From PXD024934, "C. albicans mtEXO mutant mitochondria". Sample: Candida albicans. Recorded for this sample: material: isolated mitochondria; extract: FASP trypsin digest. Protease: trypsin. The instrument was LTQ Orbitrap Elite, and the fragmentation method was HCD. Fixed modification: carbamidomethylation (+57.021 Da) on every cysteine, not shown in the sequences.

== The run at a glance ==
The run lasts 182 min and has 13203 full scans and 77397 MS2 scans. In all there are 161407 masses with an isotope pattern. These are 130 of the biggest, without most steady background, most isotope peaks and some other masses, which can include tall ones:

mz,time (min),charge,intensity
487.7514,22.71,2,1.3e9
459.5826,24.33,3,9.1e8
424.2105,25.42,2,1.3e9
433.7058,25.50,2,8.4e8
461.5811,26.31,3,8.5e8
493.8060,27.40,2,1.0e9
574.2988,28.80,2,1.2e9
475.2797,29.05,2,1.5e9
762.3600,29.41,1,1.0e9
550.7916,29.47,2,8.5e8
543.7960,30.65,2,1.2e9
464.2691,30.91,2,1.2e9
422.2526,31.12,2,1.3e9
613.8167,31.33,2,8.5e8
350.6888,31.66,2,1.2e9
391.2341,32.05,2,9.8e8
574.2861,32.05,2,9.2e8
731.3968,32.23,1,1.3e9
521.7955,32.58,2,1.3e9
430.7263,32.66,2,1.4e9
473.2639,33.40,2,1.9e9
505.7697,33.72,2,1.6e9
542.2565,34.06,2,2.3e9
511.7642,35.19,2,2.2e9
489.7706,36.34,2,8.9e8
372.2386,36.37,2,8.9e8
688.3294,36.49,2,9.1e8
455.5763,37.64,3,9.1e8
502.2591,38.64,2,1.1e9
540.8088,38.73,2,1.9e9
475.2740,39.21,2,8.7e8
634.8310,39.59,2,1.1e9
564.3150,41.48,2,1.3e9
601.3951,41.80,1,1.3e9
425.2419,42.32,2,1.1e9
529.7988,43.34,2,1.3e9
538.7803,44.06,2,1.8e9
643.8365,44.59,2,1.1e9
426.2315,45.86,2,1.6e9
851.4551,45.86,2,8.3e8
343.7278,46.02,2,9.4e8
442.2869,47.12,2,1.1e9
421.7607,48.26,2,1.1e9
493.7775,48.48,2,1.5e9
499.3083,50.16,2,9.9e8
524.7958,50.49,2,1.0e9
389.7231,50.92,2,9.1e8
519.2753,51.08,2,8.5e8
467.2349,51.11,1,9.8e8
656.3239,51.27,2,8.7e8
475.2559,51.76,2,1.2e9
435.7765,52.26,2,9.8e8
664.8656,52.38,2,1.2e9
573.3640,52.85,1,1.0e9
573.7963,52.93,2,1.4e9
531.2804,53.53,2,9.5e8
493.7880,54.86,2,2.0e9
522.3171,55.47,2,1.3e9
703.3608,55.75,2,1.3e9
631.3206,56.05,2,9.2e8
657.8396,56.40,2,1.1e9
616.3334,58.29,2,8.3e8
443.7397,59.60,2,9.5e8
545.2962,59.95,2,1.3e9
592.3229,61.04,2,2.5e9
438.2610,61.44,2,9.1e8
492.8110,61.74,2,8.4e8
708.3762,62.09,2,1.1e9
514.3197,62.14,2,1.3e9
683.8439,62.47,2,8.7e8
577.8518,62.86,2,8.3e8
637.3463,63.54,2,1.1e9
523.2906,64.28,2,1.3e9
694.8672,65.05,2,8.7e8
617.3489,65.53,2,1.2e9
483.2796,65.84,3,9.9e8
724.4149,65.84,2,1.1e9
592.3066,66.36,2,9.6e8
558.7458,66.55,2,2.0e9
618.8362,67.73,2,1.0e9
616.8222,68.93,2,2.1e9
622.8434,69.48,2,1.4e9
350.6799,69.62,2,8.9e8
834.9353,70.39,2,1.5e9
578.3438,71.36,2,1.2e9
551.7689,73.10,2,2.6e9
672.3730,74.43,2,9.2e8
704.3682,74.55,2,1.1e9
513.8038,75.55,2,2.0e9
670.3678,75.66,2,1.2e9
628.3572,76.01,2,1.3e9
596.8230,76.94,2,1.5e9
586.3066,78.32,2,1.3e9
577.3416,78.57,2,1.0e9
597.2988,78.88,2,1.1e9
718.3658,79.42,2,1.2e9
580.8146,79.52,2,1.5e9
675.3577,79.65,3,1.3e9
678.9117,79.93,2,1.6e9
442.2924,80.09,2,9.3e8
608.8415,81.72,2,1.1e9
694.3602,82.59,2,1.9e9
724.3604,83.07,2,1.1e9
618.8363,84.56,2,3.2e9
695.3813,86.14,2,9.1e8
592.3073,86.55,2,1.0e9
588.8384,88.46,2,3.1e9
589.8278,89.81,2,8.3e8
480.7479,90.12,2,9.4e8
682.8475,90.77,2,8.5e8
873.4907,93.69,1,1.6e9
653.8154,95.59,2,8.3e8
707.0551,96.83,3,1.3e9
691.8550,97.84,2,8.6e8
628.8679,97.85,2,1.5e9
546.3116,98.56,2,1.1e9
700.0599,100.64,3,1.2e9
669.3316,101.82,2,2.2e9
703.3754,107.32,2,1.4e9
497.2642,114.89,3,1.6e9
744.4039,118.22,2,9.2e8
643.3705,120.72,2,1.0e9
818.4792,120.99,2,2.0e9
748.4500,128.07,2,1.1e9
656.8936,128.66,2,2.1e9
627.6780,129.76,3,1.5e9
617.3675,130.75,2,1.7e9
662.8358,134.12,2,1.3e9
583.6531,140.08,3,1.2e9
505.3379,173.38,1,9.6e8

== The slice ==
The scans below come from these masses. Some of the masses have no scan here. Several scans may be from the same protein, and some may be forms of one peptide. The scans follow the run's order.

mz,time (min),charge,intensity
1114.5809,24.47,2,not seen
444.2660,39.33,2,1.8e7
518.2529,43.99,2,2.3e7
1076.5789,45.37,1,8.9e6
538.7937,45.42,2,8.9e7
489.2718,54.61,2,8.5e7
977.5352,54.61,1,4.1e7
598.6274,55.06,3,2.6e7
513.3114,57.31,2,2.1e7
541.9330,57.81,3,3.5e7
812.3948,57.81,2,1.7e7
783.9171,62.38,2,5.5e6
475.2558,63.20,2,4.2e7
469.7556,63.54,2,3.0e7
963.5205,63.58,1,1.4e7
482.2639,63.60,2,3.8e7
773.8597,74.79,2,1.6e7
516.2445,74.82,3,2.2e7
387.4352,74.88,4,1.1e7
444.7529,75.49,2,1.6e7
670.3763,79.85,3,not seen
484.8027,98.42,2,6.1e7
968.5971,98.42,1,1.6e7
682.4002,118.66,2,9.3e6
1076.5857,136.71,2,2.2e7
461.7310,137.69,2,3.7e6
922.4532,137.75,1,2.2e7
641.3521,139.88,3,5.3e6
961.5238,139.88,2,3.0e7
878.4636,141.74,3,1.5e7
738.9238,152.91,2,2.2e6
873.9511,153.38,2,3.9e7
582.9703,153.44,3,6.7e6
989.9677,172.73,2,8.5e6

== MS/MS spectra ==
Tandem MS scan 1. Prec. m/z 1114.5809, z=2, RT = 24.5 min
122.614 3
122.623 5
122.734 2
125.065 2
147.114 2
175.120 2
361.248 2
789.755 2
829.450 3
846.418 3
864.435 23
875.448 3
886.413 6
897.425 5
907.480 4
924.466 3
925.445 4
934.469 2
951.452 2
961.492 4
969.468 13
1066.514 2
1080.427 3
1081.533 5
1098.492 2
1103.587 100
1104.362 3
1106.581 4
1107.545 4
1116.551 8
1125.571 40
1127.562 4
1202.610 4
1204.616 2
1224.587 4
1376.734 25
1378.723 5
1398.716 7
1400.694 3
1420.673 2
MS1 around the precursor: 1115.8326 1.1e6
Possible peptides: none found

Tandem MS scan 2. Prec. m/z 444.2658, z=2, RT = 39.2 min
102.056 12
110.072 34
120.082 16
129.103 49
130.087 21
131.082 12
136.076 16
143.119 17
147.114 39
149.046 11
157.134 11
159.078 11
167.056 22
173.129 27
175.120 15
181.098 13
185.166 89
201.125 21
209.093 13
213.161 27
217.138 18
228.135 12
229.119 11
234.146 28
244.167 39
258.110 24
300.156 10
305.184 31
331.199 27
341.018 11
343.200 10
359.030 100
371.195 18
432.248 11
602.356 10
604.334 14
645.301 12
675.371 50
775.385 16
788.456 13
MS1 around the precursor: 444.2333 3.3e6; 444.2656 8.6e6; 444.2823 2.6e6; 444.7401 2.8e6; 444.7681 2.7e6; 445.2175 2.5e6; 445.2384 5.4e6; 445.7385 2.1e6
Possible peptides:
1. VLADAIASK [0.99]
Assignments:
102.056 12 ?
110.072 34 ?
120.082 16 ?
129.103 49 y(1)-H2O
130.087 21 y(1)-NH3
131.082 12 ?
136.076 16 ?
143.119 17 ?
147.114 39 y(1)
149.046 11 ?
157.134 11 ?
159.078 11 ?
167.056 22 ?
173.129 27 ?
175.120 15 ?
181.098 13 ?
185.166 89 a(2)
201.125 21 y(4)-NH3++
209.093 13 ?
213.161 27 b(2)
217.138 18 ?
228.135 12 ?
229.119 11 ?
234.146 28 y(2)
244.167 39 ?
258.110 24 internal ADA
300.156 10 internal LAD
305.184 31 y(3)
331.199 27 ?
341.018 11 ?
343.200 10 internal AIAS
359.030 100 ?
371.195 18 internal LADA
432.248 11 ?
602.356 10 ?
604.334 14 y(6)
645.301 12 ?
675.371 50 y(7)
775.385 16 ?
788.456 13 y(8)

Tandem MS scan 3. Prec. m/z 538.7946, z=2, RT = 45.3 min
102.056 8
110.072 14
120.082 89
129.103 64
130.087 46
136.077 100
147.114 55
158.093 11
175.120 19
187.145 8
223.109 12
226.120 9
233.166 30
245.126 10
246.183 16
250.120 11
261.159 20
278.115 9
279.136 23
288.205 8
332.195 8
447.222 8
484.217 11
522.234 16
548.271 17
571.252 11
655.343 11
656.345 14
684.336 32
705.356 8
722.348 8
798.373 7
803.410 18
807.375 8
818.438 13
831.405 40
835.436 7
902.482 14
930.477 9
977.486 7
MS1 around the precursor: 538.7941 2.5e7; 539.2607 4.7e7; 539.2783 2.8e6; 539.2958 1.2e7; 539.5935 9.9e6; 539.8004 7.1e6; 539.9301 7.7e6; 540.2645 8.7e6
Possible peptides:
1. RPDDSLFVK [0.99]
Assignments:
102.056 8 ?
110.072 14 ?
120.082 89 imm(F)
129.103 64 y(1)-H2O
130.087 46 y(1)-NH3
136.077 100 ?
147.114 55 y(1)
158.093 11 ?
175.120 19 ?
187.145 8 ?
223.109 12 ?
226.120 9 ?
233.166 30 ?
245.126 10 ?
246.183 16 y(2)
250.120 11 ?
261.159 20 ?
278.115 9 ?
279.136 23 ?
288.205 8 ?
332.195 8 ?
447.222 8 ?
484.217 11 b(4)
522.234 16 ?
548.271 17 ?
571.252 11 b(5)
655.343 11 ?
656.345 14 a(6)
684.336 32 b(6)
705.356 8 ?
722.348 8 ?
798.373 7 ?
803.410 18 a(7)
807.375 8 ?
818.438 13 ?
831.405 40 b(7)
835.436 7 ?
902.482 14 a(8)
930.477 9 b(8)
977.486 7 ?

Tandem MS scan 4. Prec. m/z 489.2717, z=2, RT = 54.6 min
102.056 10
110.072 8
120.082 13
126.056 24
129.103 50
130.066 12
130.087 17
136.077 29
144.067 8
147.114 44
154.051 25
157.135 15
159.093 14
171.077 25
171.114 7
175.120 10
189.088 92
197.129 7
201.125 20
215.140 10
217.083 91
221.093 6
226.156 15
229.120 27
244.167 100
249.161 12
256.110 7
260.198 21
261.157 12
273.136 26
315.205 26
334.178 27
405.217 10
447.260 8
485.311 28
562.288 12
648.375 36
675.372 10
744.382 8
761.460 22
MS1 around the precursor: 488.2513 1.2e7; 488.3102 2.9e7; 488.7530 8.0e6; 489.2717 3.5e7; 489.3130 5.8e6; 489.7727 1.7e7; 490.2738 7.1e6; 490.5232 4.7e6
Possible peptides:
1. SEIYGLAPK [0.99]
Assignments:
102.056 10 imm(E)
110.072 8 ?
120.082 13 ?
126.056 24 ?
129.103 50 y(1)-H2O
130.066 12 ?
130.087 17 y(1)-NH3
136.077 29 imm(Y)
144.067 8 ?
147.114 44 y(1)
154.051 25 ?
157.135 15 ?
159.093 14 ?
171.077 25 ?
171.114 7 internal GL
175.120 10 ?
189.088 92 a(2)
197.129 7 ?
201.125 20 ?
215.140 10 ?
217.083 91 b(2)
221.093 6 internal YG
226.156 15 y(2)-H2O
229.120 27 ?
244.167 100 y(2)
249.161 12 ?
256.110 7 ?
260.198 21 ?
261.157 12 ?
273.136 26 ?
315.205 26 y(3)
334.178 27 internal IYG
405.217 10 internal YGLA
447.260 8 internal IYGL
485.311 28 y(5)
562.288 12 ?
648.375 36 y(6)
675.372 10 ?
744.382 8 ?
761.460 22 y(7)

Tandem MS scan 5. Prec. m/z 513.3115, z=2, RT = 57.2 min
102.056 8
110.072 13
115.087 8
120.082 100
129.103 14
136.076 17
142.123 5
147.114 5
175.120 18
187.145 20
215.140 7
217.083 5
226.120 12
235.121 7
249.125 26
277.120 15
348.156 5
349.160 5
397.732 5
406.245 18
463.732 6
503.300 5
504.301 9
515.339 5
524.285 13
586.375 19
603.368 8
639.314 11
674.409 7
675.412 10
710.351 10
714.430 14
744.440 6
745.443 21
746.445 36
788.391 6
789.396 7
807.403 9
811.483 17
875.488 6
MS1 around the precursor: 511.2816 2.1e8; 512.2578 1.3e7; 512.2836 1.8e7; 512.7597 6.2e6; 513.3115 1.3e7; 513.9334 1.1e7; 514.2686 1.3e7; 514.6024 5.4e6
Possible peptides:
1. LTPQAINIR [0.99]
Assignments:
102.056 8 ?
110.072 13 ?
115.087 8 ?
120.082 100 ?
129.103 14 ?
136.076 17 ?
142.123 5 ?
147.114 5 ?
175.120 18 y(1)
187.145 20 a(2)
215.140 7 b(2)
217.083 5 ?
226.120 12 ?
235.121 7 ?
249.125 26 ?
277.120 15 ?
348.156 5 ?
349.160 5 ?
397.732 5 y(7)-NH3++
406.245 18 y(7)++
463.732 6 ?
503.300 5 ?
504.301 9 prec-H2O++
515.339 5 ?
524.285 13 ?
586.375 19 y(5)
603.368 8 ?
639.314 11 ?
674.409 7 ?
675.412 10 ?
710.351 10 ?
714.430 14 y(6)
744.440 6 ?
745.443 21 ?
746.445 36 ?
788.391 6 ?
789.396 7 ?
807.403 9 ?
811.483 17 y(7)
875.488 6 ?
Likely also present: TLKENFPADSVYR (3+), giving 524.285 -> y(4) | 639.314 -> y(5) | 710.351 -> y(6) | 807.403 -> y(7)

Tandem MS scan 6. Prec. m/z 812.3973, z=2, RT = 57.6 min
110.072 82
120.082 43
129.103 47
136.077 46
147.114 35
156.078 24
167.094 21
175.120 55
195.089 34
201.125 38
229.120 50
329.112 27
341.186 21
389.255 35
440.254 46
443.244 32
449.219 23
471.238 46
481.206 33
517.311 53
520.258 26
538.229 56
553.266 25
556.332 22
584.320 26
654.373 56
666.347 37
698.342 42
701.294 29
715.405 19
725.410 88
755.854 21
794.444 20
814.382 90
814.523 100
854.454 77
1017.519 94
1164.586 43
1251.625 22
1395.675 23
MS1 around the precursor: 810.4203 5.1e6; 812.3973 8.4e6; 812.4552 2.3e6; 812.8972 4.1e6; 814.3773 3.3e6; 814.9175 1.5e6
Possible peptides:
1. IDSGSFYEAHQTLR [0.99]
Assignments:
110.072 82 imm(H)
120.082 43 imm(F)
129.103 47 ?
136.077 46 imm(Y)
147.114 35 ?
156.078 24 ?
167.094 21 ?
175.120 55 y(1)
195.089 34 ?
201.125 38 a(2)
229.120 50 b(2)
329.112 27 ?
341.186 21 ?
389.255 35 y(3)
440.254 46 ?
443.244 32 ?
449.219 23 ?
471.238 46 ?
481.206 33 ?
517.311 53 y(4)
520.258 26 ?
538.229 56 ?
553.266 25 ?
556.332 22 ?
584.320 26 ?
654.373 56 y(5)
666.347 37 ?
698.342 42 y(12)++
701.294 29 ?
715.405 19 ?
725.410 88 y(6)
755.854 21 y(13)++
794.444 20 ?
814.382 90 ?
814.523 100 ?
854.454 77 y(7)
1017.519 94 y(8)
1164.586 43 y(9)
1251.625 22 y(10)
1395.675 23 y(12)

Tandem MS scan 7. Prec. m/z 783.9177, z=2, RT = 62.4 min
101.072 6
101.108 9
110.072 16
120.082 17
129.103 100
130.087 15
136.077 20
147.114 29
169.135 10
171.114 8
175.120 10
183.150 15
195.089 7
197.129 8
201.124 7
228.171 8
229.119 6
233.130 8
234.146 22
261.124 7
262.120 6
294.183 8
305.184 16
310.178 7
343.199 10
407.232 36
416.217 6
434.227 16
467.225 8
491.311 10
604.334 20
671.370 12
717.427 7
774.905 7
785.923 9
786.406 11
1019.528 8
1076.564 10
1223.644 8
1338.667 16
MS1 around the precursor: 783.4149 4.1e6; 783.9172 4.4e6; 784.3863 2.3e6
Possible peptides:
1. KVDFSGNTIGIEASK selected as M+1 [0.99]
Assignments:
101.072 6 ?
101.108 9 a(1)
110.072 16 ?
120.082 17 imm(F)
129.103 100 y(1)-H2O
130.087 15 y(1)-NH3
136.077 20 ?
147.114 29 y(1)
169.135 10 ?
171.114 8 ?
175.120 10 ?
183.150 15 ?
195.089 7 ?
197.129 8 ?
201.124 7 ?
228.171 8 b(2)
229.119 6 ?
233.130 8 ?
234.146 22 y(2)
261.124 7 ?
262.120 6 ?
294.183 8 ?
305.184 16 y(3)
310.178 7 ?
343.199 10 b(3)
407.232 36 ?
416.217 6 y(4)-H2O
434.227 16 y(4)
467.225 8 ?
491.311 10 ?
604.334 20 y(6)
671.370 12 ?
717.427 7 y(7)
774.905 7 prec-NH3++
785.923 9 ?
786.406 11 ?
1019.528 8 b(10)
1076.564 10 y(11)
1223.644 8 y(12)
1338.667 16 y(13)

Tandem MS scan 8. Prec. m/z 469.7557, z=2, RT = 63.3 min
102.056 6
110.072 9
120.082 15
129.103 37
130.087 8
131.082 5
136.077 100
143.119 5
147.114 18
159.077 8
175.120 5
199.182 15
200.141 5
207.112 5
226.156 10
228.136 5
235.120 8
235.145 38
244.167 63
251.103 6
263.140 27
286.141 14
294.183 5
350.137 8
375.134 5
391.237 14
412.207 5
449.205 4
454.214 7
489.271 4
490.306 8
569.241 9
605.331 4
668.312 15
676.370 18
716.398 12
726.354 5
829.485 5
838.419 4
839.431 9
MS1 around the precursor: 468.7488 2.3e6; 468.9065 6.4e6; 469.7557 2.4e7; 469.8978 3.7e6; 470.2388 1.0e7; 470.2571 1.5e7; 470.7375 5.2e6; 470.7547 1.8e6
Possible peptides:
1. VYADVFPK [0.99]
Assignments:
102.056 6 ?
110.072 9 ?
120.082 15 imm(F)
129.103 37 y(1)-H2O
130.087 8 y(1)-NH3
131.082 5 ?
136.077 100 imm(Y)
143.119 5 ?
147.114 18 y(1)
159.077 8 ?
175.120 5 ?
199.182 15 ?
200.141 5 ?
207.112 5 ?
226.156 10 y(2)-H2O
228.136 5 ?
235.120 8 ?
235.145 38 a(2)
244.167 63 y(2)
251.103 6 ?
263.140 27 b(2)
286.141 14 internal ADV
294.183 5 ?
350.137 8 internal YAD
375.134 5 ?
391.237 14 y(3)
412.207 5 ?
449.205 4 b(4)
454.214 7 ?
489.271 4 ?
490.306 8 y(4)
569.241 9 ?
605.331 4 y(5)
668.312 15 ?
676.370 18 y(6)
716.398 12 ?
726.354 5 ?
829.485 5 ?
838.419 4 ?
839.431 9 y(7)

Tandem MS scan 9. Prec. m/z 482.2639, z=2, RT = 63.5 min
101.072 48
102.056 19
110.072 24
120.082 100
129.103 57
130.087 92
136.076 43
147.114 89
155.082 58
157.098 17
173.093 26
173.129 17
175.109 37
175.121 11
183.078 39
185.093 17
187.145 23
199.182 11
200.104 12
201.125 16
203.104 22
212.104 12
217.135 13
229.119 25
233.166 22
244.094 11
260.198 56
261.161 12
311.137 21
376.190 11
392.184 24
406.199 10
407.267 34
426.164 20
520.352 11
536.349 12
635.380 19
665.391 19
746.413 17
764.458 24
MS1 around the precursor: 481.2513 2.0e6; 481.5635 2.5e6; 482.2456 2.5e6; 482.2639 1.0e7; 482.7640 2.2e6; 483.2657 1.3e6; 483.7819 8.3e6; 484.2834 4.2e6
Possible peptides:
1. EAQDIFLK [0.99]
Assignments:
101.072 48 imm(Q)
102.056 19 a(1)
110.072 24 ?
120.082 100 imm(F)
129.103 57 y(1)-H2O
130.087 92 y(1)-NH3
136.076 43 ?
147.114 89 y(1)
155.082 58 ?
157.098 17 ?
173.093 26 a(2)
173.129 17 ?
175.109 37 ?
175.121 11 ?
183.078 39 b(2)-H2O
185.093 17 ?
187.145 23 ?
199.182 11 ?
200.104 12 internal AQ
201.125 16 internal DI-CO
203.104 22 ?
212.104 12 ?
217.135 13 ?
229.119 25 internal DI
233.166 22 internal IF-CO
244.094 11 internal QD
260.198 56 y(2)
261.161 12 internal IF
311.137 21 b(3)-H2O
376.190 11 internal DIF
392.184 24 ?
406.199 10 ?
407.267 34 y(3)
426.164 20 b(4)-H2O
520.352 11 y(4)
536.349 12 ?
635.380 19 y(5)
665.391 19 ?
746.413 17 y(6)-NH3
764.458 24 ?

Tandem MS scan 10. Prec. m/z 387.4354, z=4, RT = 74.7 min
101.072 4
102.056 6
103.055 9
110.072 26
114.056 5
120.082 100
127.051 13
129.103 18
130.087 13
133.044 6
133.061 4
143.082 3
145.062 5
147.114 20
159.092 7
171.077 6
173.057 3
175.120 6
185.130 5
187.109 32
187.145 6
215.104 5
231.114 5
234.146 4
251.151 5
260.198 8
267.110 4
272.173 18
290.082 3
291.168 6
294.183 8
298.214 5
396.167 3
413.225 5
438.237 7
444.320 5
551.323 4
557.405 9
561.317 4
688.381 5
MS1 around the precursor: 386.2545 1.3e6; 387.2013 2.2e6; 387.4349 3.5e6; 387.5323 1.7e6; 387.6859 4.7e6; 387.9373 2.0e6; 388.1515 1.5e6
Possible peptides:
1. FGDCELHHLFGSK [0.99]
Assignments:
101.072 4 ?
102.056 6 imm(E)
103.055 9 ?
110.072 26 imm(H)
114.056 5 ?
120.082 100 imm(F)
127.051 13 internal GS-H2O
129.103 18 y(1)-H2O
130.087 13 y(1)-NH3
133.044 6 imm(C(cam))
133.061 4 ?
143.082 3 ?
145.062 5 internal GS
147.114 20 y(1)
159.092 7 ?
171.077 6 ?
173.057 3 internal GD
175.120 6 ?
185.130 5 ?
187.109 32 ?
187.145 6 ?
215.104 5 ?
231.114 5 ?
234.146 4 y(2)
251.151 5 internal LH
260.198 8 ?
267.110 4 ?
272.173 18 ?
290.082 3 internal CE
291.168 6 y(3)
294.183 8 ?
298.214 5 ?
396.167 3 ?
413.225 5 y(7)++
438.237 7 y(4)
444.320 5 ?
551.323 4 y(5)
557.405 9 ?
561.317 4 ?
688.381 5 y(6)

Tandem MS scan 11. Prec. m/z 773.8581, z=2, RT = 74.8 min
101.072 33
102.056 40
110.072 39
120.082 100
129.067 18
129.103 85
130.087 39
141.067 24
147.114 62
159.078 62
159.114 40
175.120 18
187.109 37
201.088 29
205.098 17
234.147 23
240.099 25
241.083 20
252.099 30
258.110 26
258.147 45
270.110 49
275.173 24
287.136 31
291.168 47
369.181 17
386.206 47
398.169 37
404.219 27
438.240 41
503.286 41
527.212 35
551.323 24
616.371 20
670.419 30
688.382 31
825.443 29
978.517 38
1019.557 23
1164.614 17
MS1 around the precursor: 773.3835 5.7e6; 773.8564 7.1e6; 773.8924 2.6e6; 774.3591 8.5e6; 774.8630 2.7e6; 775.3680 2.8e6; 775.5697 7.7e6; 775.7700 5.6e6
The same neutral mass as scan 10, in a different charge state and at about the same time. Shared peaks include scan 10's y(1), y(2), y(3), y(4), y(5) and y(6).
Possible peptides:
1. FGDCELHHLFGSK [0.90]
Assignments:
101.072 33 ?
102.056 40 imm(E)
110.072 39 imm(H)
120.082 100 imm(F)
129.067 18 ?
129.103 85 y(1)-H2O
130.087 39 y(1)-NH3
141.067 24 ?
147.114 62 y(1)
159.078 62 ?
159.114 40 ?
175.120 18 ?
187.109 37 ?
201.088 29 ?
205.098 17 b(2)
234.147 23 y(2)
240.099 25 ?
241.083 20 ?
252.099 30 ?
258.110 26 ?
258.147 45 ?
270.110 49 ?
275.173 24 ?
287.136 31 ?
291.168 47 y(3)
369.181 17 ?
386.206 47 ?
398.169 37 ?
404.219 27 y(7)-H2O++
438.240 41 y(4)
503.286 41 ?
527.212 35 ?
551.323 24 y(5)
616.371 20 ?
670.419 30 ?
688.382 31 y(6)
825.443 29 y(7)
978.517 38 ?
1019.557 23 ?
1164.614 17 ?

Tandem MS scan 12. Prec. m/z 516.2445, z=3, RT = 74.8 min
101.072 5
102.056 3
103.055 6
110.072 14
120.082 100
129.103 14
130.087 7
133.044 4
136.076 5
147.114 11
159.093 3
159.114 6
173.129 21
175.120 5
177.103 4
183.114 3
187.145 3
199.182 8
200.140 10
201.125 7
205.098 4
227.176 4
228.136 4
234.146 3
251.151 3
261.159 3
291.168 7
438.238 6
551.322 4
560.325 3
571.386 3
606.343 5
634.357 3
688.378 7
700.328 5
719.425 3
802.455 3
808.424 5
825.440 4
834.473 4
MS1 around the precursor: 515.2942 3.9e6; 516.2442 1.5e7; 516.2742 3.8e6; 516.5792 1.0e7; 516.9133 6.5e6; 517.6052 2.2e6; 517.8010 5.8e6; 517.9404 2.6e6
The same neutral mass as scan 10, in a different charge state and at about the same time. Shared peaks include scan 10's y(1), y(2), y(3), y(4), y(5) and y(6).
Possible peptides:
1. FGDCELHHLFGSK [0.99]
Assignments:
101.072 5 ?
102.056 3 imm(E)
103.055 6 ?
110.072 14 imm(H)
120.082 100 imm(F)
129.103 14 y(1)-H2O
130.087 7 y(1)-NH3
133.044 4 imm(C(cam))
136.076 5 ?
147.114 11 y(1)
159.093 3 ?
159.114 6 ?
173.129 21 ?
175.120 5 ?
177.103 4 a(2)
183.114 3 ?
187.145 3 ?
199.182 8 ?
200.140 10 ?
201.125 7 ?
205.098 4 b(2)
227.176 4 ?
228.136 4 ?
234.146 3 y(2)
251.151 3 internal LH
261.159 3 internal LF
291.168 7 y(3)
438.238 6 y(4)
551.322 4 y(5)
560.325 3 ?
571.386 3 ?
606.343 5 ?
634.357 3 ?
688.378 7 y(6)
700.328 5 y(12)++
719.425 3 ?
802.455 3 ?
808.424 5 ?
825.440 4 y(7)
834.473 4 ?

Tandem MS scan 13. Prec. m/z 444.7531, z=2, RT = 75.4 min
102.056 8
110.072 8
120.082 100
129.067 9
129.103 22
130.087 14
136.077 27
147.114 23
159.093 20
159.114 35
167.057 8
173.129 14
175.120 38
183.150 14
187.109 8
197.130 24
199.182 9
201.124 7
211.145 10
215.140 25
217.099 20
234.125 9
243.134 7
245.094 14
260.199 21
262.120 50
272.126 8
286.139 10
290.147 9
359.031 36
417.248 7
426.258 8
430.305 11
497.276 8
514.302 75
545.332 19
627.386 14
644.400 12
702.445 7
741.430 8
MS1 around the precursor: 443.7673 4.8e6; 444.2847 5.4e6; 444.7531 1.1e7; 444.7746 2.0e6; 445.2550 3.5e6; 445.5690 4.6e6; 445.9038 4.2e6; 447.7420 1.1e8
Possible peptides:
1. FNIPLER [0.99]
Assignments:
102.056 8 imm(E)
110.072 8 ?
120.082 100 imm(F)
129.067 9 ?
129.103 22 ?
130.087 14 ?
136.077 27 ?
147.114 23 ?
159.093 20 ?
159.114 35 ?
167.057 8 ?
173.129 14 ?
175.120 38 y(1)
183.150 14 internal IP-CO
187.109 8 ?
197.130 24 ?
199.182 9 ?
201.124 7 ?
211.145 10 internal IP
215.140 25 internal LE-CO
217.099 20 ?
234.125 9 a(2)
243.134 7 internal LE
245.094 14 b(2)-NH3
260.199 21 ?
262.120 50 b(2)
272.126 8 ?
286.139 10 ?
290.147 9 ?
359.031 36 ?
417.248 7 y(3)
426.258 8 ?
430.305 11 ?
497.276 8 y(4)-NH3
514.302 75 y(4)
545.332 19 ?
627.386 14 y(5)
644.400 12 ?
702.445 7 ?
741.430 8 y(6)

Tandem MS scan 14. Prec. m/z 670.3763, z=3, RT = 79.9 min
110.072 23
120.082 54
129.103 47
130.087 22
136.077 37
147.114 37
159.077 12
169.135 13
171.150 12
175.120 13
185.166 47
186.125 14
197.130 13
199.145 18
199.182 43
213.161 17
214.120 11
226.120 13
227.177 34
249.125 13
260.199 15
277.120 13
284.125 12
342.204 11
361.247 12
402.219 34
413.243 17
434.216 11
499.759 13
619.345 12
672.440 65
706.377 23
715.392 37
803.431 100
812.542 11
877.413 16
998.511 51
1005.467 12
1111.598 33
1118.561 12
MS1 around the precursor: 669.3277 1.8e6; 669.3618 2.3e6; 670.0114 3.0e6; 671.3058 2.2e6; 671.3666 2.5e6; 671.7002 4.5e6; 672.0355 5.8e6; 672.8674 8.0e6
Possible peptides:
1. LVEAFHAGDEKPQLITLK [0.90]
Assignments:
110.072 23 imm(H)
120.082 54 imm(F)
129.103 47 y(1)-H2O
130.087 22 y(1)-NH3
136.077 37 ?
147.114 37 y(1)
159.077 12 ?
169.135 13 ?
171.150 12 ?
175.120 13 ?
185.166 47 a(2)
186.125 14 ?
197.130 13 ?
199.145 18 ?
199.182 43 ?
213.161 17 b(2)
214.120 11 ?
226.120 13 ?
227.177 34 ?
249.125 13 ?
260.199 15 y(2)
277.120 13 ?
284.125 12 ?
342.204 11 b(3)
361.247 12 y(3)
402.219 34 ?
413.243 17 b(4)
434.216 11 ?
499.759 13 ?
619.345 12 ?
672.440 65 ?
706.377 23 ?
715.392 37 ?
803.431 100 ?
812.542 11 ?
877.413 16 ?
998.511 51 ?
1005.467 12 ?
1111.598 33 ?
1118.561 12 ?

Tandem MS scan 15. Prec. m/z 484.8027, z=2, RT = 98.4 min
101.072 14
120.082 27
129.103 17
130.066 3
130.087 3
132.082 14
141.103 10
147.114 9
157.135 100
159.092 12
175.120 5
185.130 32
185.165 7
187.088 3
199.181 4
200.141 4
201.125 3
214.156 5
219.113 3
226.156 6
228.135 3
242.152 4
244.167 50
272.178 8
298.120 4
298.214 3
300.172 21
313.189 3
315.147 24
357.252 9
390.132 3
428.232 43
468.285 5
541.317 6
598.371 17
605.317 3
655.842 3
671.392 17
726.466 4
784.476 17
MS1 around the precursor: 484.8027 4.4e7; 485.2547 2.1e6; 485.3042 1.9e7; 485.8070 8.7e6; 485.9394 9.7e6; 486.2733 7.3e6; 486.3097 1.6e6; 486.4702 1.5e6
Possible peptides:
1. AILWQIPK [0.99]
Assignments:
101.072 14 imm(Q)
120.082 27 ?
129.103 17 y(1)-H2O
130.066 3 ?
130.087 3 y(1)-NH3
132.082 14 ?
141.103 10 ?
147.114 9 y(1)
157.135 100 a(2)
159.092 12 imm(W)
175.120 5 ?
185.130 32 b(2)
185.165 7 ?
187.088 3 ?
199.181 4 ?
200.141 4 ?
201.125 3 ?
214.156 5 internal QI-CO
219.113 3 ?
226.156 6 y(2)-H2O
228.135 3 ?
242.152 4 internal QI
244.167 50 y(2)
272.178 8 internal LW-CO
298.120 4 ?
298.214 3 b(3)
300.172 21 internal LW
313.189 3 ?
315.147 24 internal WQ
357.252 9 y(3)
390.132 3 ?
428.232 43 internal LWQ
468.285 5 y(4)-NH3
541.317 6 internal ILWQ
598.371 17 ?
605.317 3 ?
655.842 3 ?
671.392 17 y(5)
726.466 4 ?
784.476 17 y(6)

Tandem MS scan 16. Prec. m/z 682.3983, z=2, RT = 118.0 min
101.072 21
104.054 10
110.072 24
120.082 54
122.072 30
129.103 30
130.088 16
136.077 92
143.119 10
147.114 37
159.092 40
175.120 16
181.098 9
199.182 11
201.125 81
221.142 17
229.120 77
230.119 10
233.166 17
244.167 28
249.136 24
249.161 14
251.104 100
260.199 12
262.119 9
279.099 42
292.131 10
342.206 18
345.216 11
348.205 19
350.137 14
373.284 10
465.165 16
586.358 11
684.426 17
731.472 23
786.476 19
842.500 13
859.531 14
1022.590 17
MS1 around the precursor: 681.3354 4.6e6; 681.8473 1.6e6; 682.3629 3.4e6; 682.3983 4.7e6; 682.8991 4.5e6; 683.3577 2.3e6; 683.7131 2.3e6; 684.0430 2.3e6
Possible peptides:
1. DLLYQGSTILLK [0.99]
Assignments:
101.072 21 imm(Q)
104.054 10 ?
110.072 24 ?
120.082 54 ?
122.072 30 ?
129.103 30 y(1)-H2O
130.088 16 y(1)-NH3
136.077 92 imm(Y)
143.119 10 ?
147.114 37 y(1)
159.092 40 ?
175.120 16 ?
181.098 9 ?
199.182 11 ?
201.125 81 a(2)
221.142 17 ?
229.120 77 b(2)
230.119 10 ?
233.166 17 ?
244.167 28 ?
249.136 24 ?
249.161 14 ?
251.104 100 ?
260.199 12 y(2)
262.119 9 ?
279.099 42 ?
292.131 10 ?
342.206 18 b(3)
345.216 11 ?
348.205 19 ?
350.137 14 ?
373.284 10 y(3)
465.165 16 ?
586.358 11 ?
684.426 17 ?
731.472 23 y(7)
786.476 19 ?
842.500 13 y(8)-NH3
859.531 14 y(8)
1022.590 17 y(9)
Likely also present: DYADISIAVATPK (2+), giving 244.167 -> y(2) | 279.099 -> b(2) | 345.216 -> y(3) | 350.137 -> b(3) | 465.165 -> b(4) | 586.358 -> y(6) | 786.476 -> y(8)

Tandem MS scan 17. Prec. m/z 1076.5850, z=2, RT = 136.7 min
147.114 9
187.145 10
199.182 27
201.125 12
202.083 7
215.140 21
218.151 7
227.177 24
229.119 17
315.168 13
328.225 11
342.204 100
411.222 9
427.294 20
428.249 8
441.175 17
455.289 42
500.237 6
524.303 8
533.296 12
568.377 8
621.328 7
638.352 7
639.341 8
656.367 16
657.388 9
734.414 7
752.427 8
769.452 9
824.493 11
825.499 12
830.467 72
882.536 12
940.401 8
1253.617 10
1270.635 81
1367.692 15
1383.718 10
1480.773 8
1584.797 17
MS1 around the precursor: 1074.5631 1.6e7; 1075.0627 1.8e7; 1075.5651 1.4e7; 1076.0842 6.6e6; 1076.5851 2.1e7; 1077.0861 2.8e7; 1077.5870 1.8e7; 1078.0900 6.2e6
Possible peptides:
1. LIDLISNLPNNDPSLSDLAK [0.99]
Assignments:
147.114 9 y(1)
187.145 10 ?
199.182 27 a(2)
201.125 12 y(2)-NH3
202.083 7 internal SN
215.140 21 ?
218.151 7 y(2)
227.177 24 b(2)
229.119 17 internal ID
315.168 13 internal ISN
328.225 11 ?
342.204 100 b(3)
411.222 9 ?
427.294 20 a(4)
428.249 8 y(4)-H2O
441.175 17 internal PNND
455.289 42 b(4)
500.237 6 internal PSLSD
524.303 8 ?
533.296 12 y(5)
568.377 8 b(5)
621.328 7 ?
638.352 7 ?
639.341 8 ?
656.367 16 ?
657.388 9 ?
734.414 7 ?
752.427 8 b(7)-NH3
769.452 9 b(7)
824.493 11 ?
825.499 12 ?
830.467 72 y(8)
882.536 12 b(8)
940.401 8 ?
1253.617 10 y(12)-NH3
1270.635 81 y(12)
1367.692 15 ?
1383.718 10 y(13)
1480.773 8 ?
1584.797 17 y(15)

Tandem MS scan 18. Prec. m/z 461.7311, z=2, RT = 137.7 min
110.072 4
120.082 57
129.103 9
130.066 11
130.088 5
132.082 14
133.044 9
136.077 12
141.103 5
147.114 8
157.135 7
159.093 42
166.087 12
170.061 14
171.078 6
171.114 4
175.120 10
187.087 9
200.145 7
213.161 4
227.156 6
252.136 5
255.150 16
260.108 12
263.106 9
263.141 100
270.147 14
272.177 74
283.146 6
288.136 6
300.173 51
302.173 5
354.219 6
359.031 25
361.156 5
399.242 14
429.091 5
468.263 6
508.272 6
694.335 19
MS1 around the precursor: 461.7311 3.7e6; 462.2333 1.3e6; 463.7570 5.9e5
Possible peptides:
1. WIVCTPF [0.85]
2. other [0.15]
Assignments:
110.072 4 ?
120.082 57 imm(F)
129.103 9 ?
130.066 11 ?
130.088 5 ?
132.082 14 ?
133.044 9 imm(C(cam))
136.077 12 ?
141.103 5 ?
147.114 8 ?
157.135 7 ?
159.093 42 imm(W)
166.087 12 y(1)
170.061 14 ?
171.078 6 ?
171.114 4 ?
175.120 10 ?
187.087 9 ?
200.145 7 ?
213.161 4 internal IV
227.156 6 ?
252.136 5 ?
255.150 16 ?
260.108 12 internal VC
263.106 9 ?
263.141 100 y(2)
270.147 14 ?
272.177 74 a(2)
283.146 6 ?
288.136 6 ?
300.173 51 b(2)
302.173 5 ?
354.219 6 ?
359.031 25 ?
361.156 5 internal VCT
399.242 14 b(3)
429.091 5 ?
468.263 6 ?
508.272 6 ?
694.335 19 ?

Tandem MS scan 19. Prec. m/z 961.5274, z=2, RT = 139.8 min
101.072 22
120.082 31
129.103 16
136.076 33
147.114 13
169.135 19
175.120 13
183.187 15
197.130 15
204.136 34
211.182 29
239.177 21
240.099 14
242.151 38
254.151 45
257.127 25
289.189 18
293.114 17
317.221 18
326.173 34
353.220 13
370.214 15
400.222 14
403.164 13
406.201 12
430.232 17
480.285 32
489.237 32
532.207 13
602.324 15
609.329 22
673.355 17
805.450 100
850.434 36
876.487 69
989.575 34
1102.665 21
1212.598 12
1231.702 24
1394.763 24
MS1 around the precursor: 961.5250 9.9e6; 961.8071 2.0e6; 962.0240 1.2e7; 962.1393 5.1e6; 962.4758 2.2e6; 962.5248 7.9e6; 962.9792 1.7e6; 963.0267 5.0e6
Possible peptides:
1. GTLQQYELLAPVEYLGK [0.90]
Assignments:
101.072 22 imm(Q)
120.082 31 ?
129.103 16 y(1)-H2O
136.076 33 imm(Y)
147.114 13 y(1)
169.135 19 internal PV-CO
175.120 13 ?
183.187 15 ?
197.130 15 internal PV
204.136 34 y(2)
211.182 29 ?
239.177 21 ?
240.099 14 ?
242.151 38 internal LQ
254.151 45 b(3)-H2O
257.127 25 internal QQ
289.189 18 ?
293.114 17 internal YE
317.221 18 y(3)
326.173 34 internal PVE
353.220 13 ?
370.214 15 internal LQQ
400.222 14 b(4)
403.164 13 ?
406.201 12 internal YEL
430.232 17 y(8)-NH3++
480.285 32 y(4)
489.237 32 internal PVEY
532.207 13 ?
602.324 15 internal PVEYL
609.329 22 y(5)
673.355 17 ?
805.450 100 y(7)
850.434 36 ?
876.487 69 y(8)
989.575 34 y(9)
1102.665 21 y(10)
1212.598 12 ?
1231.702 24 y(11)
1394.763 24 y(12)

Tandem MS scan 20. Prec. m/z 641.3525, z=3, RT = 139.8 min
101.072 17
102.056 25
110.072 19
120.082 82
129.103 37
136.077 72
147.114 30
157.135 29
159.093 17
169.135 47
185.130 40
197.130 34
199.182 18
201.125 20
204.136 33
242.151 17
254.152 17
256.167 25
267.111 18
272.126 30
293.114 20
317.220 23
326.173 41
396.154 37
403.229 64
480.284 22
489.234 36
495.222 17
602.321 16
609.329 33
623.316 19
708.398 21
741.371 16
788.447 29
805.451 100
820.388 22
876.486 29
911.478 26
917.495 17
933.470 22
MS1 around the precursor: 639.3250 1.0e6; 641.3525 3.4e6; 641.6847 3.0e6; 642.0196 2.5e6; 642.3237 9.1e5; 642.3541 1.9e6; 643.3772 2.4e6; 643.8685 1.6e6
Same neutral mass as scan 19, in a different charge state and at about the same time. Recurring here: that scan's y(1), y(2), y(3), y(4), y(5), y(7) and y(8).
Possible peptides:
1. GTLQQYELLAPVEYLGK [0.99]
Assignments:
101.072 17 imm(Q)
102.056 25 imm(E)
110.072 19 ?
120.082 82 ?
129.103 37 y(1)-H2O
136.077 72 imm(Y)
147.114 30 y(1)
157.135 29 ?
159.093 17 ?
169.135 47 ?
185.130 40 ?
197.130 34 ?
199.182 18 ?
201.125 20 ?
204.136 33 y(2)
242.151 17 ?
254.152 17 b(3)-H2O
256.167 25 ?
267.111 18 ?
272.126 30 ?
293.114 20 ?
317.220 23 y(3)
326.173 41 internal PVE
396.154 37 ?
403.229 64 y(7)++
480.284 22 y(4)
489.234 36 internal PVEY
495.222 17 ?
602.321 16 internal PVEYL
609.329 33 y(5)
623.316 19 ?
708.398 21 y(6)
741.371 16 ?
788.447 29 ?
805.451 100 y(7)
820.388 22 b(7)
876.486 29 y(8)
911.478 26 ?
917.495 17 ?
933.470 22 b(8)

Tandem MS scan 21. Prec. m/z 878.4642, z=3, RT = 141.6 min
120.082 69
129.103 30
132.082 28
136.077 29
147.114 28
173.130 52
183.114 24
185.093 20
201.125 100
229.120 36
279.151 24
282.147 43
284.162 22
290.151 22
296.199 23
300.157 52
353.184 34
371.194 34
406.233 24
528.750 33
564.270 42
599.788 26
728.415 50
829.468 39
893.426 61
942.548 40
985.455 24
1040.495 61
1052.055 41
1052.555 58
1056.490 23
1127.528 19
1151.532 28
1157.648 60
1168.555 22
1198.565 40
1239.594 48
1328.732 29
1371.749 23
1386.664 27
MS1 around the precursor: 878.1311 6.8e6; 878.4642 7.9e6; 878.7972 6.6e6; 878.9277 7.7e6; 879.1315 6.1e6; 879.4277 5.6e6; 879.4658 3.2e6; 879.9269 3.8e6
Possible peptides:
1. ISITDPSVFDSVDVPSKDVLEELK selected as M+1 [0.60]
2. other [0.40]
Assignments:
120.082 69 imm(F)
129.103 30 y(1)-H2O
132.082 28 ?
136.077 29 ?
147.114 28 y(1)
173.130 52 a(2)
183.114 24 b(2)-H2O
185.093 20 ?
201.125 100 b(2)
229.120 36 ?
279.151 24 ?
282.147 43 ?
284.162 22 internal PSV
290.151 22 ?
296.199 23 b(3)-H2O
300.157 52 ?
353.184 34 ?
371.194 34 ?
406.233 24 ?
528.750 33 ?
564.270 42 ?
599.788 26 ?
728.415 50 ?
829.468 39 ?
893.426 61 ?
942.548 40 ?
985.455 24 ?
1040.495 61 ?
1052.055 41 y(19)++
1052.555 58 y(19)++ isotope
1056.490 23 ?
1127.528 19 ?
1151.532 28 ?
1157.648 60 y(10)
1168.555 22 ?
1198.565 40 ?
1239.594 48 ?
1328.732 29 ?
1371.749 23 y(12)
1386.664 27 ?

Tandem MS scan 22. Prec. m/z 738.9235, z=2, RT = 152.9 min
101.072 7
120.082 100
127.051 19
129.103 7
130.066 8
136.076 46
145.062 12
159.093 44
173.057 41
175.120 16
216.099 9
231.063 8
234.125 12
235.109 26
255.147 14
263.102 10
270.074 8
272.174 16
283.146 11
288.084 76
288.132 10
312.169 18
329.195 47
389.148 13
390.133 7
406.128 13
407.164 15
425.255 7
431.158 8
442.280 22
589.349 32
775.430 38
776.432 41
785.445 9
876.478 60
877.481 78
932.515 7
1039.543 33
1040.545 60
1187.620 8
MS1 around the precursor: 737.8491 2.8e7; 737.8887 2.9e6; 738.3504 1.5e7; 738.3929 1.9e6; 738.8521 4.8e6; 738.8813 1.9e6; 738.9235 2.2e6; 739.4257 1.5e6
Possible peptides:
1. QSDALLIEYLLAK [0.60]
2. other [0.40]
Assignments:
101.072 7 a(1)
120.082 100 ?
127.051 19 ?
129.103 7 y(1)-H2O
130.066 8 ?
136.076 46 imm(Y)
145.062 12 ?
159.093 44 ?
173.057 41 ?
175.120 16 ?
216.099 9 b(2)
231.063 8 ?
234.125 12 ?
235.109 26 ?
255.147 14 ?
263.102 10 ?
270.074 8 ?
272.174 16 ?
283.146 11 ?
288.084 76 ?
288.132 10 ?
312.169 18 ?
329.195 47 ?
389.148 13 ?
390.133 7 ?
406.128 13 ?
407.164 15 ?
425.255 7 y(7)++
431.158 8 ?
442.280 22 ?
589.349 32 ?
775.430 38 ?
776.432 41 ?
785.445 9 ?
876.478 60 ?
877.481 78 ?
932.515 7 ?
1039.543 33 ?
1040.545 60 ?
1187.620 8 ?
Likely also present: GDDFYTWFLGPR (2+), giving 173.057 -> b(2) | 175.120 -> y(1) | 272.174 -> y(2) | 288.084 -> b(3) | 329.195 -> y(3) | 442.280 -> y(4) | 589.349 -> y(5) | 775.430 -> y(6) | 876.478 -> y(7) | 1039.543 -> y(8)

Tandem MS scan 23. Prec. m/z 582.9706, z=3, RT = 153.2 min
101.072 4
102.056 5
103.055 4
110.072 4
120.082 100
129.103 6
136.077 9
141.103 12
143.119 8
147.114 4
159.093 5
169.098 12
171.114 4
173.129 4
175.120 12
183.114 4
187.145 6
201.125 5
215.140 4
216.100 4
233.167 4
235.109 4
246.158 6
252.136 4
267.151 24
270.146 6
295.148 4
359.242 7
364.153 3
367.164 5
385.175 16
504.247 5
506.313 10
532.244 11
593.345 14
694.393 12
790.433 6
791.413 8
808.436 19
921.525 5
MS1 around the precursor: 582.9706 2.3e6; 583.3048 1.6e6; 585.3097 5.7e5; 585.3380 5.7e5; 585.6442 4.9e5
Possible peptides:
1. FFPATDFINTSFLAR [0.99]
Assignments:
101.072 4 ?
102.056 5 ?
103.055 4 ?
110.072 4 ?
120.082 100 imm(F)
129.103 6 ?
136.077 9 ?
141.103 12 internal PA-CO
143.119 8 ?
147.114 4 ?
159.093 5 ?
169.098 12 internal PA
171.114 4 ?
173.129 4 ?
175.120 12 y(1)
183.114 4 ?
187.145 6 ?
201.125 5 ?
215.140 4 ?
216.100 4 internal NT
233.167 4 ?
235.109 4 internal SF
246.158 6 y(2)
252.136 4 internal PAT-H2O
267.151 24 a(2)
270.146 6 internal PAT
295.148 4 b(2)
359.242 7 y(3)
364.153 3 internal TDF
367.164 5 ?
385.175 16 internal PATD
504.247 5 ?
506.313 10 y(4)
532.244 11 internal PATDF
593.345 14 y(5)
694.393 12 y(6)
790.433 6 y(7)-H2O
791.413 8 y(7)-NH3
808.436 19 y(7)
921.525 5 y(8)

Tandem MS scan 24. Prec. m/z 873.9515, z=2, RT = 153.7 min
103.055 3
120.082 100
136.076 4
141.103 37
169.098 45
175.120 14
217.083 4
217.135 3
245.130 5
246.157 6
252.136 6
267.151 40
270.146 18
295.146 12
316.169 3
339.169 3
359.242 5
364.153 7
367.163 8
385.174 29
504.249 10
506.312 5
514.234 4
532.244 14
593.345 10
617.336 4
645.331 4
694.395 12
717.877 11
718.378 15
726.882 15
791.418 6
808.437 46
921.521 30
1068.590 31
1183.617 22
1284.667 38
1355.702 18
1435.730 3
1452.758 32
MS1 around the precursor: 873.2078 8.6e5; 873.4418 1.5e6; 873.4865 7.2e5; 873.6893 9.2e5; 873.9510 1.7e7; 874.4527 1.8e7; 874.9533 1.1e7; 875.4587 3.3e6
The same neutral mass as scan 23, in a different charge state and at about the same time. Recurring here: scan 23's y(1), y(2), y(3), y(4), y(5), y(6), y(7) and y(8).
Possible peptides:
1. FFPATDFINTSFLAR [0.99]
Assignments:
103.055 3 ?
120.082 100 imm(F)
136.076 4 ?
141.103 37 internal PA-CO
169.098 45 internal PA
175.120 14 y(1)
217.083 4 internal TD
217.135 3 internal FP-CO
245.130 5 internal FP
246.157 6 y(2)
252.136 6 internal PAT-H2O
267.151 40 a(2)
270.146 18 internal PAT
295.146 12 b(2)
316.169 3 internal FPA
339.169 3 ?
359.242 5 y(3)
364.153 7 internal TDF
367.163 8 ?
385.174 29 internal PATD
504.249 10 ?
506.312 5 y(4)
514.234 4 ?
532.244 14 internal PATDF
593.345 10 y(5)
617.336 4 ?
645.331 4 internal PATDFI
694.395 12 y(6)
717.877 11 y(13)-H2O++
718.378 15 y(13)-H2O++ isotope
726.882 15 y(13)++
791.418 6 ?
808.437 46 y(7)
921.521 30 y(8)
1068.590 31 y(9)
1183.617 22 y(10)
1284.667 38 y(11)
1355.702 18 y(12)
1435.730 3 y(13)-NH3
1452.758 32 y(13)

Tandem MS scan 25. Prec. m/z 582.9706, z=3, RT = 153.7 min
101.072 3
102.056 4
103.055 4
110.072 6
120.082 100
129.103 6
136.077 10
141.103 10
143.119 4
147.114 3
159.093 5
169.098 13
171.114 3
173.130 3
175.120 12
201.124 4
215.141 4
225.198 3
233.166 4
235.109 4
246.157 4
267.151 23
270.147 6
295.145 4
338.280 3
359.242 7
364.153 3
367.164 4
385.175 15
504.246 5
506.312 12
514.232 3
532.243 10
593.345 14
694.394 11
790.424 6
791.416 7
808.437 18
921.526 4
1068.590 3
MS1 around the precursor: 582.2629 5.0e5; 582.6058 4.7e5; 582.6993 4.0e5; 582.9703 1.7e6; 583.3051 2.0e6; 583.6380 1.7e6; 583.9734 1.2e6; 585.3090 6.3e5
The same precursor as scan 23. The peaks in common include that scan's y(1), y(2), y(3), y(4), y(5), y(6), y(7) and y(8).
Possible peptides:
1. FFPATDFINTSFLAR [0.99]
Assignments:
101.072 3 ?
102.056 4 ?
103.055 4 ?
110.072 6 ?
120.082 100 imm(F)
129.103 6 ?
136.077 10 ?
141.103 10 internal PA-CO
143.119 4 ?
147.114 3 ?
159.093 5 ?
169.098 13 internal PA
171.114 3 ?
173.130 3 ?
175.120 12 y(1)
201.124 4 ?
215.141 4 ?
225.198 3 ?
233.166 4 ?
235.109 4 internal SF
246.157 4 y(2)
267.151 23 a(2)
270.147 6 internal PAT
295.145 4 b(2)
338.280 3 ?
359.242 7 y(3)
364.153 3 internal TDF
367.164 4 ?
385.175 15 internal PATD
504.246 5 ?
506.312 12 y(4)
514.232 3 ?
532.243 10 internal PATDF
593.345 14 y(5)
694.394 11 y(6)
790.424 6 y(7)-H2O
791.416 7 y(7)-NH3
808.437 18 y(7)
921.526 4 y(8)
1068.590 3 y(9)

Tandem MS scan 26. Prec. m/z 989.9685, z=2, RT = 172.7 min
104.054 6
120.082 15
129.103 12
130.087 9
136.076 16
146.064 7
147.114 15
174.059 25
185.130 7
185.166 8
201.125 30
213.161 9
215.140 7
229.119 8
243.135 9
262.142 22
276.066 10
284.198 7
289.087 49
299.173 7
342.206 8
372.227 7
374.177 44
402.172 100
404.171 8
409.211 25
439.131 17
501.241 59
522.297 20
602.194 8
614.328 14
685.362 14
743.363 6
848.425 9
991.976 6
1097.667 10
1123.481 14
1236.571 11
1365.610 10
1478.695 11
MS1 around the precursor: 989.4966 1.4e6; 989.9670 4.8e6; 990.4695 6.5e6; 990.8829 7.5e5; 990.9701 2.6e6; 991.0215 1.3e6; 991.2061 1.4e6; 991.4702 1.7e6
Possible peptides:
1. (ac)-MDIVLEICDYYLFDK [0.99]
Assignments:
104.054 6 imm(M)
120.082 15 imm(F)
129.103 12 y(1)-H2O
130.087 9 y(1)-NH3
136.076 16 imm(Y)
146.064 7 a(1)
147.114 15 y(1)
174.059 25 b(1)
185.130 7 ?
185.166 8 internal IV-CO
201.125 30 internal DI-CO
213.161 9 internal IV
215.140 7 internal LE-CO
229.119 8 internal DI
243.135 9 internal LE
262.142 22 y(2)
276.066 10 internal CD
284.198 7 ?
289.087 49 b(2)
299.173 7 ?
342.206 8 internal VLE
372.227 7 ?
374.177 44 a(3)
402.172 100 b(3)
404.171 8 ?
409.211 25 y(3)
439.131 17 internal CDY
501.241 59 b(4)
522.297 20 y(4)
602.194 8 internal CDYY
614.328 14 b(5)
685.362 14 y(5)
743.363 6 b(6)
848.425 9 y(6)
991.976 6 ?
1097.667 10 ?
1123.481 14 y(8)
1236.571 11 y(9)
1365.610 10 y(10)
1478.695 11 y(11)

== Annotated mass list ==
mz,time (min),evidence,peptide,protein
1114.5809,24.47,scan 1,unknown,-
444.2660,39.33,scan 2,VLADAIASK,RNA1
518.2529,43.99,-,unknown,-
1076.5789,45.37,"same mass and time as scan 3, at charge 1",RPDDSLFVK,ERG3
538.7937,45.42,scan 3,RPDDSLFVK,ERG3
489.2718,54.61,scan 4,SEIYGLAPK,ERG3
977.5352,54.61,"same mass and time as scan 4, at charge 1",SEIYGLAPK,ERG3
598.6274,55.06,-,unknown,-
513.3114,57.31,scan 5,LTPQAINIR,SUI2
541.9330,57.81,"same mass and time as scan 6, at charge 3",IDSGSFYEAHQTLR,Golgi to ER traffic protein 4 (A0A1D8PND7)
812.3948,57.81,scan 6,IDSGSFYEAHQTLR,Golgi to ER traffic protein 4 (A0A1D8PND7)
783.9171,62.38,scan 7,KVDFSGNTIGIEASK selected as M+1,RNA1
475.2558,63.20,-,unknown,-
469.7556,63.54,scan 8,VYADVFPK,ERG3
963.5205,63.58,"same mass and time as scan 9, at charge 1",EAQDIFLK,Golgi to ER traffic protein 4 (A0A1D8PND7)
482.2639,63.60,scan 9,EAQDIFLK,Golgi to ER traffic protein 4 (A0A1D8PND7)
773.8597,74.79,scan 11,FGDCELHHLFGSK,Golgi to ER traffic protein 4 (A0A1D8PND7)
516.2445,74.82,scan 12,FGDCELHHLFGSK,Golgi to ER traffic protein 4 (A0A1D8PND7)
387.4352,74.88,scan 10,FGDCELHHLFGSK,Golgi to ER traffic protein 4 (A0A1D8PND7)
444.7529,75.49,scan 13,FNIPLER,SUI2
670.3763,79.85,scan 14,LVEAFHAGDEKPQLITLK,RNA1
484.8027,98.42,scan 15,AILWQIPK,ERG3
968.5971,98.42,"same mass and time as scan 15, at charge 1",AILWQIPK,ERG3
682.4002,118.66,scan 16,DLLYQGSTILLK,Golgi to ER traffic protein 4 (A0A1D8PND7)
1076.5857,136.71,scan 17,LIDLISNLPNNDPSLSDLAK,Golgi to ER traffic protein 4 (A0A1D8PND7)
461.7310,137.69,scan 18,WIVCTPF,ERG3
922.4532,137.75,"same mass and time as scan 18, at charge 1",WIVCTPF,ERG3
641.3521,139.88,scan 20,GTLQQYELLAPVEYLGK,Golgi to ER traffic protein 4 (A0A1D8PND7)
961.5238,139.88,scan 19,GTLQQYELLAPVEYLGK,Golgi to ER traffic protein 4 (A0A1D8PND7)
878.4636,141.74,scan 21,ISITDPSVFDSVDVPSKDVLEELK selected as M+1 (uncertain),"SUI2, if the peptide is right"
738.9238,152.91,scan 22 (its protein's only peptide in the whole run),QSDALLIEYLLAK (uncertain),"RING-type domain-containing protein (A0A1D8PPZ6), if the peptide is right (rests on one peptide)"
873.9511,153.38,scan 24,FFPATDFINTSFLAR,ERG3
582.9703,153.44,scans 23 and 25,FFPATDFINTSFLAR,ERG3
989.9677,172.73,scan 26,(ac)-MDIVLEICDYYLFDK,ERG3

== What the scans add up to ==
- Scans 2, 7 and 14: 3 peptides of GTPase-activating protein (RNA1, A0A1D8PJD7). These scans cover residues 46-60, 275-292 and 305-313 of its 414 residues.
- Scans 3, 4, 8, 15, 18, 23, 24, 25 and 26: 7 peptides of Delta(7)-sterol 5(6)-desaturase ERG3 (ERG3, Q59VG6). These scans cover residues 1-23, 89-112, 206-213, 245-251 and 341-349 of its 386 residues.
- Scans 5 and 13: 2 peptides of Eukaryotic translation initiation factor 2 subunit alpha (SUI2, Q5AAU7). These scans cover residues 119-125 and 177-185 of its 300 residues. Scan 21 may belong here too.
- Scans 6, 9, 10, 11, 12, 16, 17, 19 and 20: 6 peptides of Golgi to ER traffic protein 4 (CAALFM_C502210WA, A0A1D8PND7). These scans cover residues 16-29, 46-57, 91-110, 125-137, 225-232 and 285-301 of its 327 residues.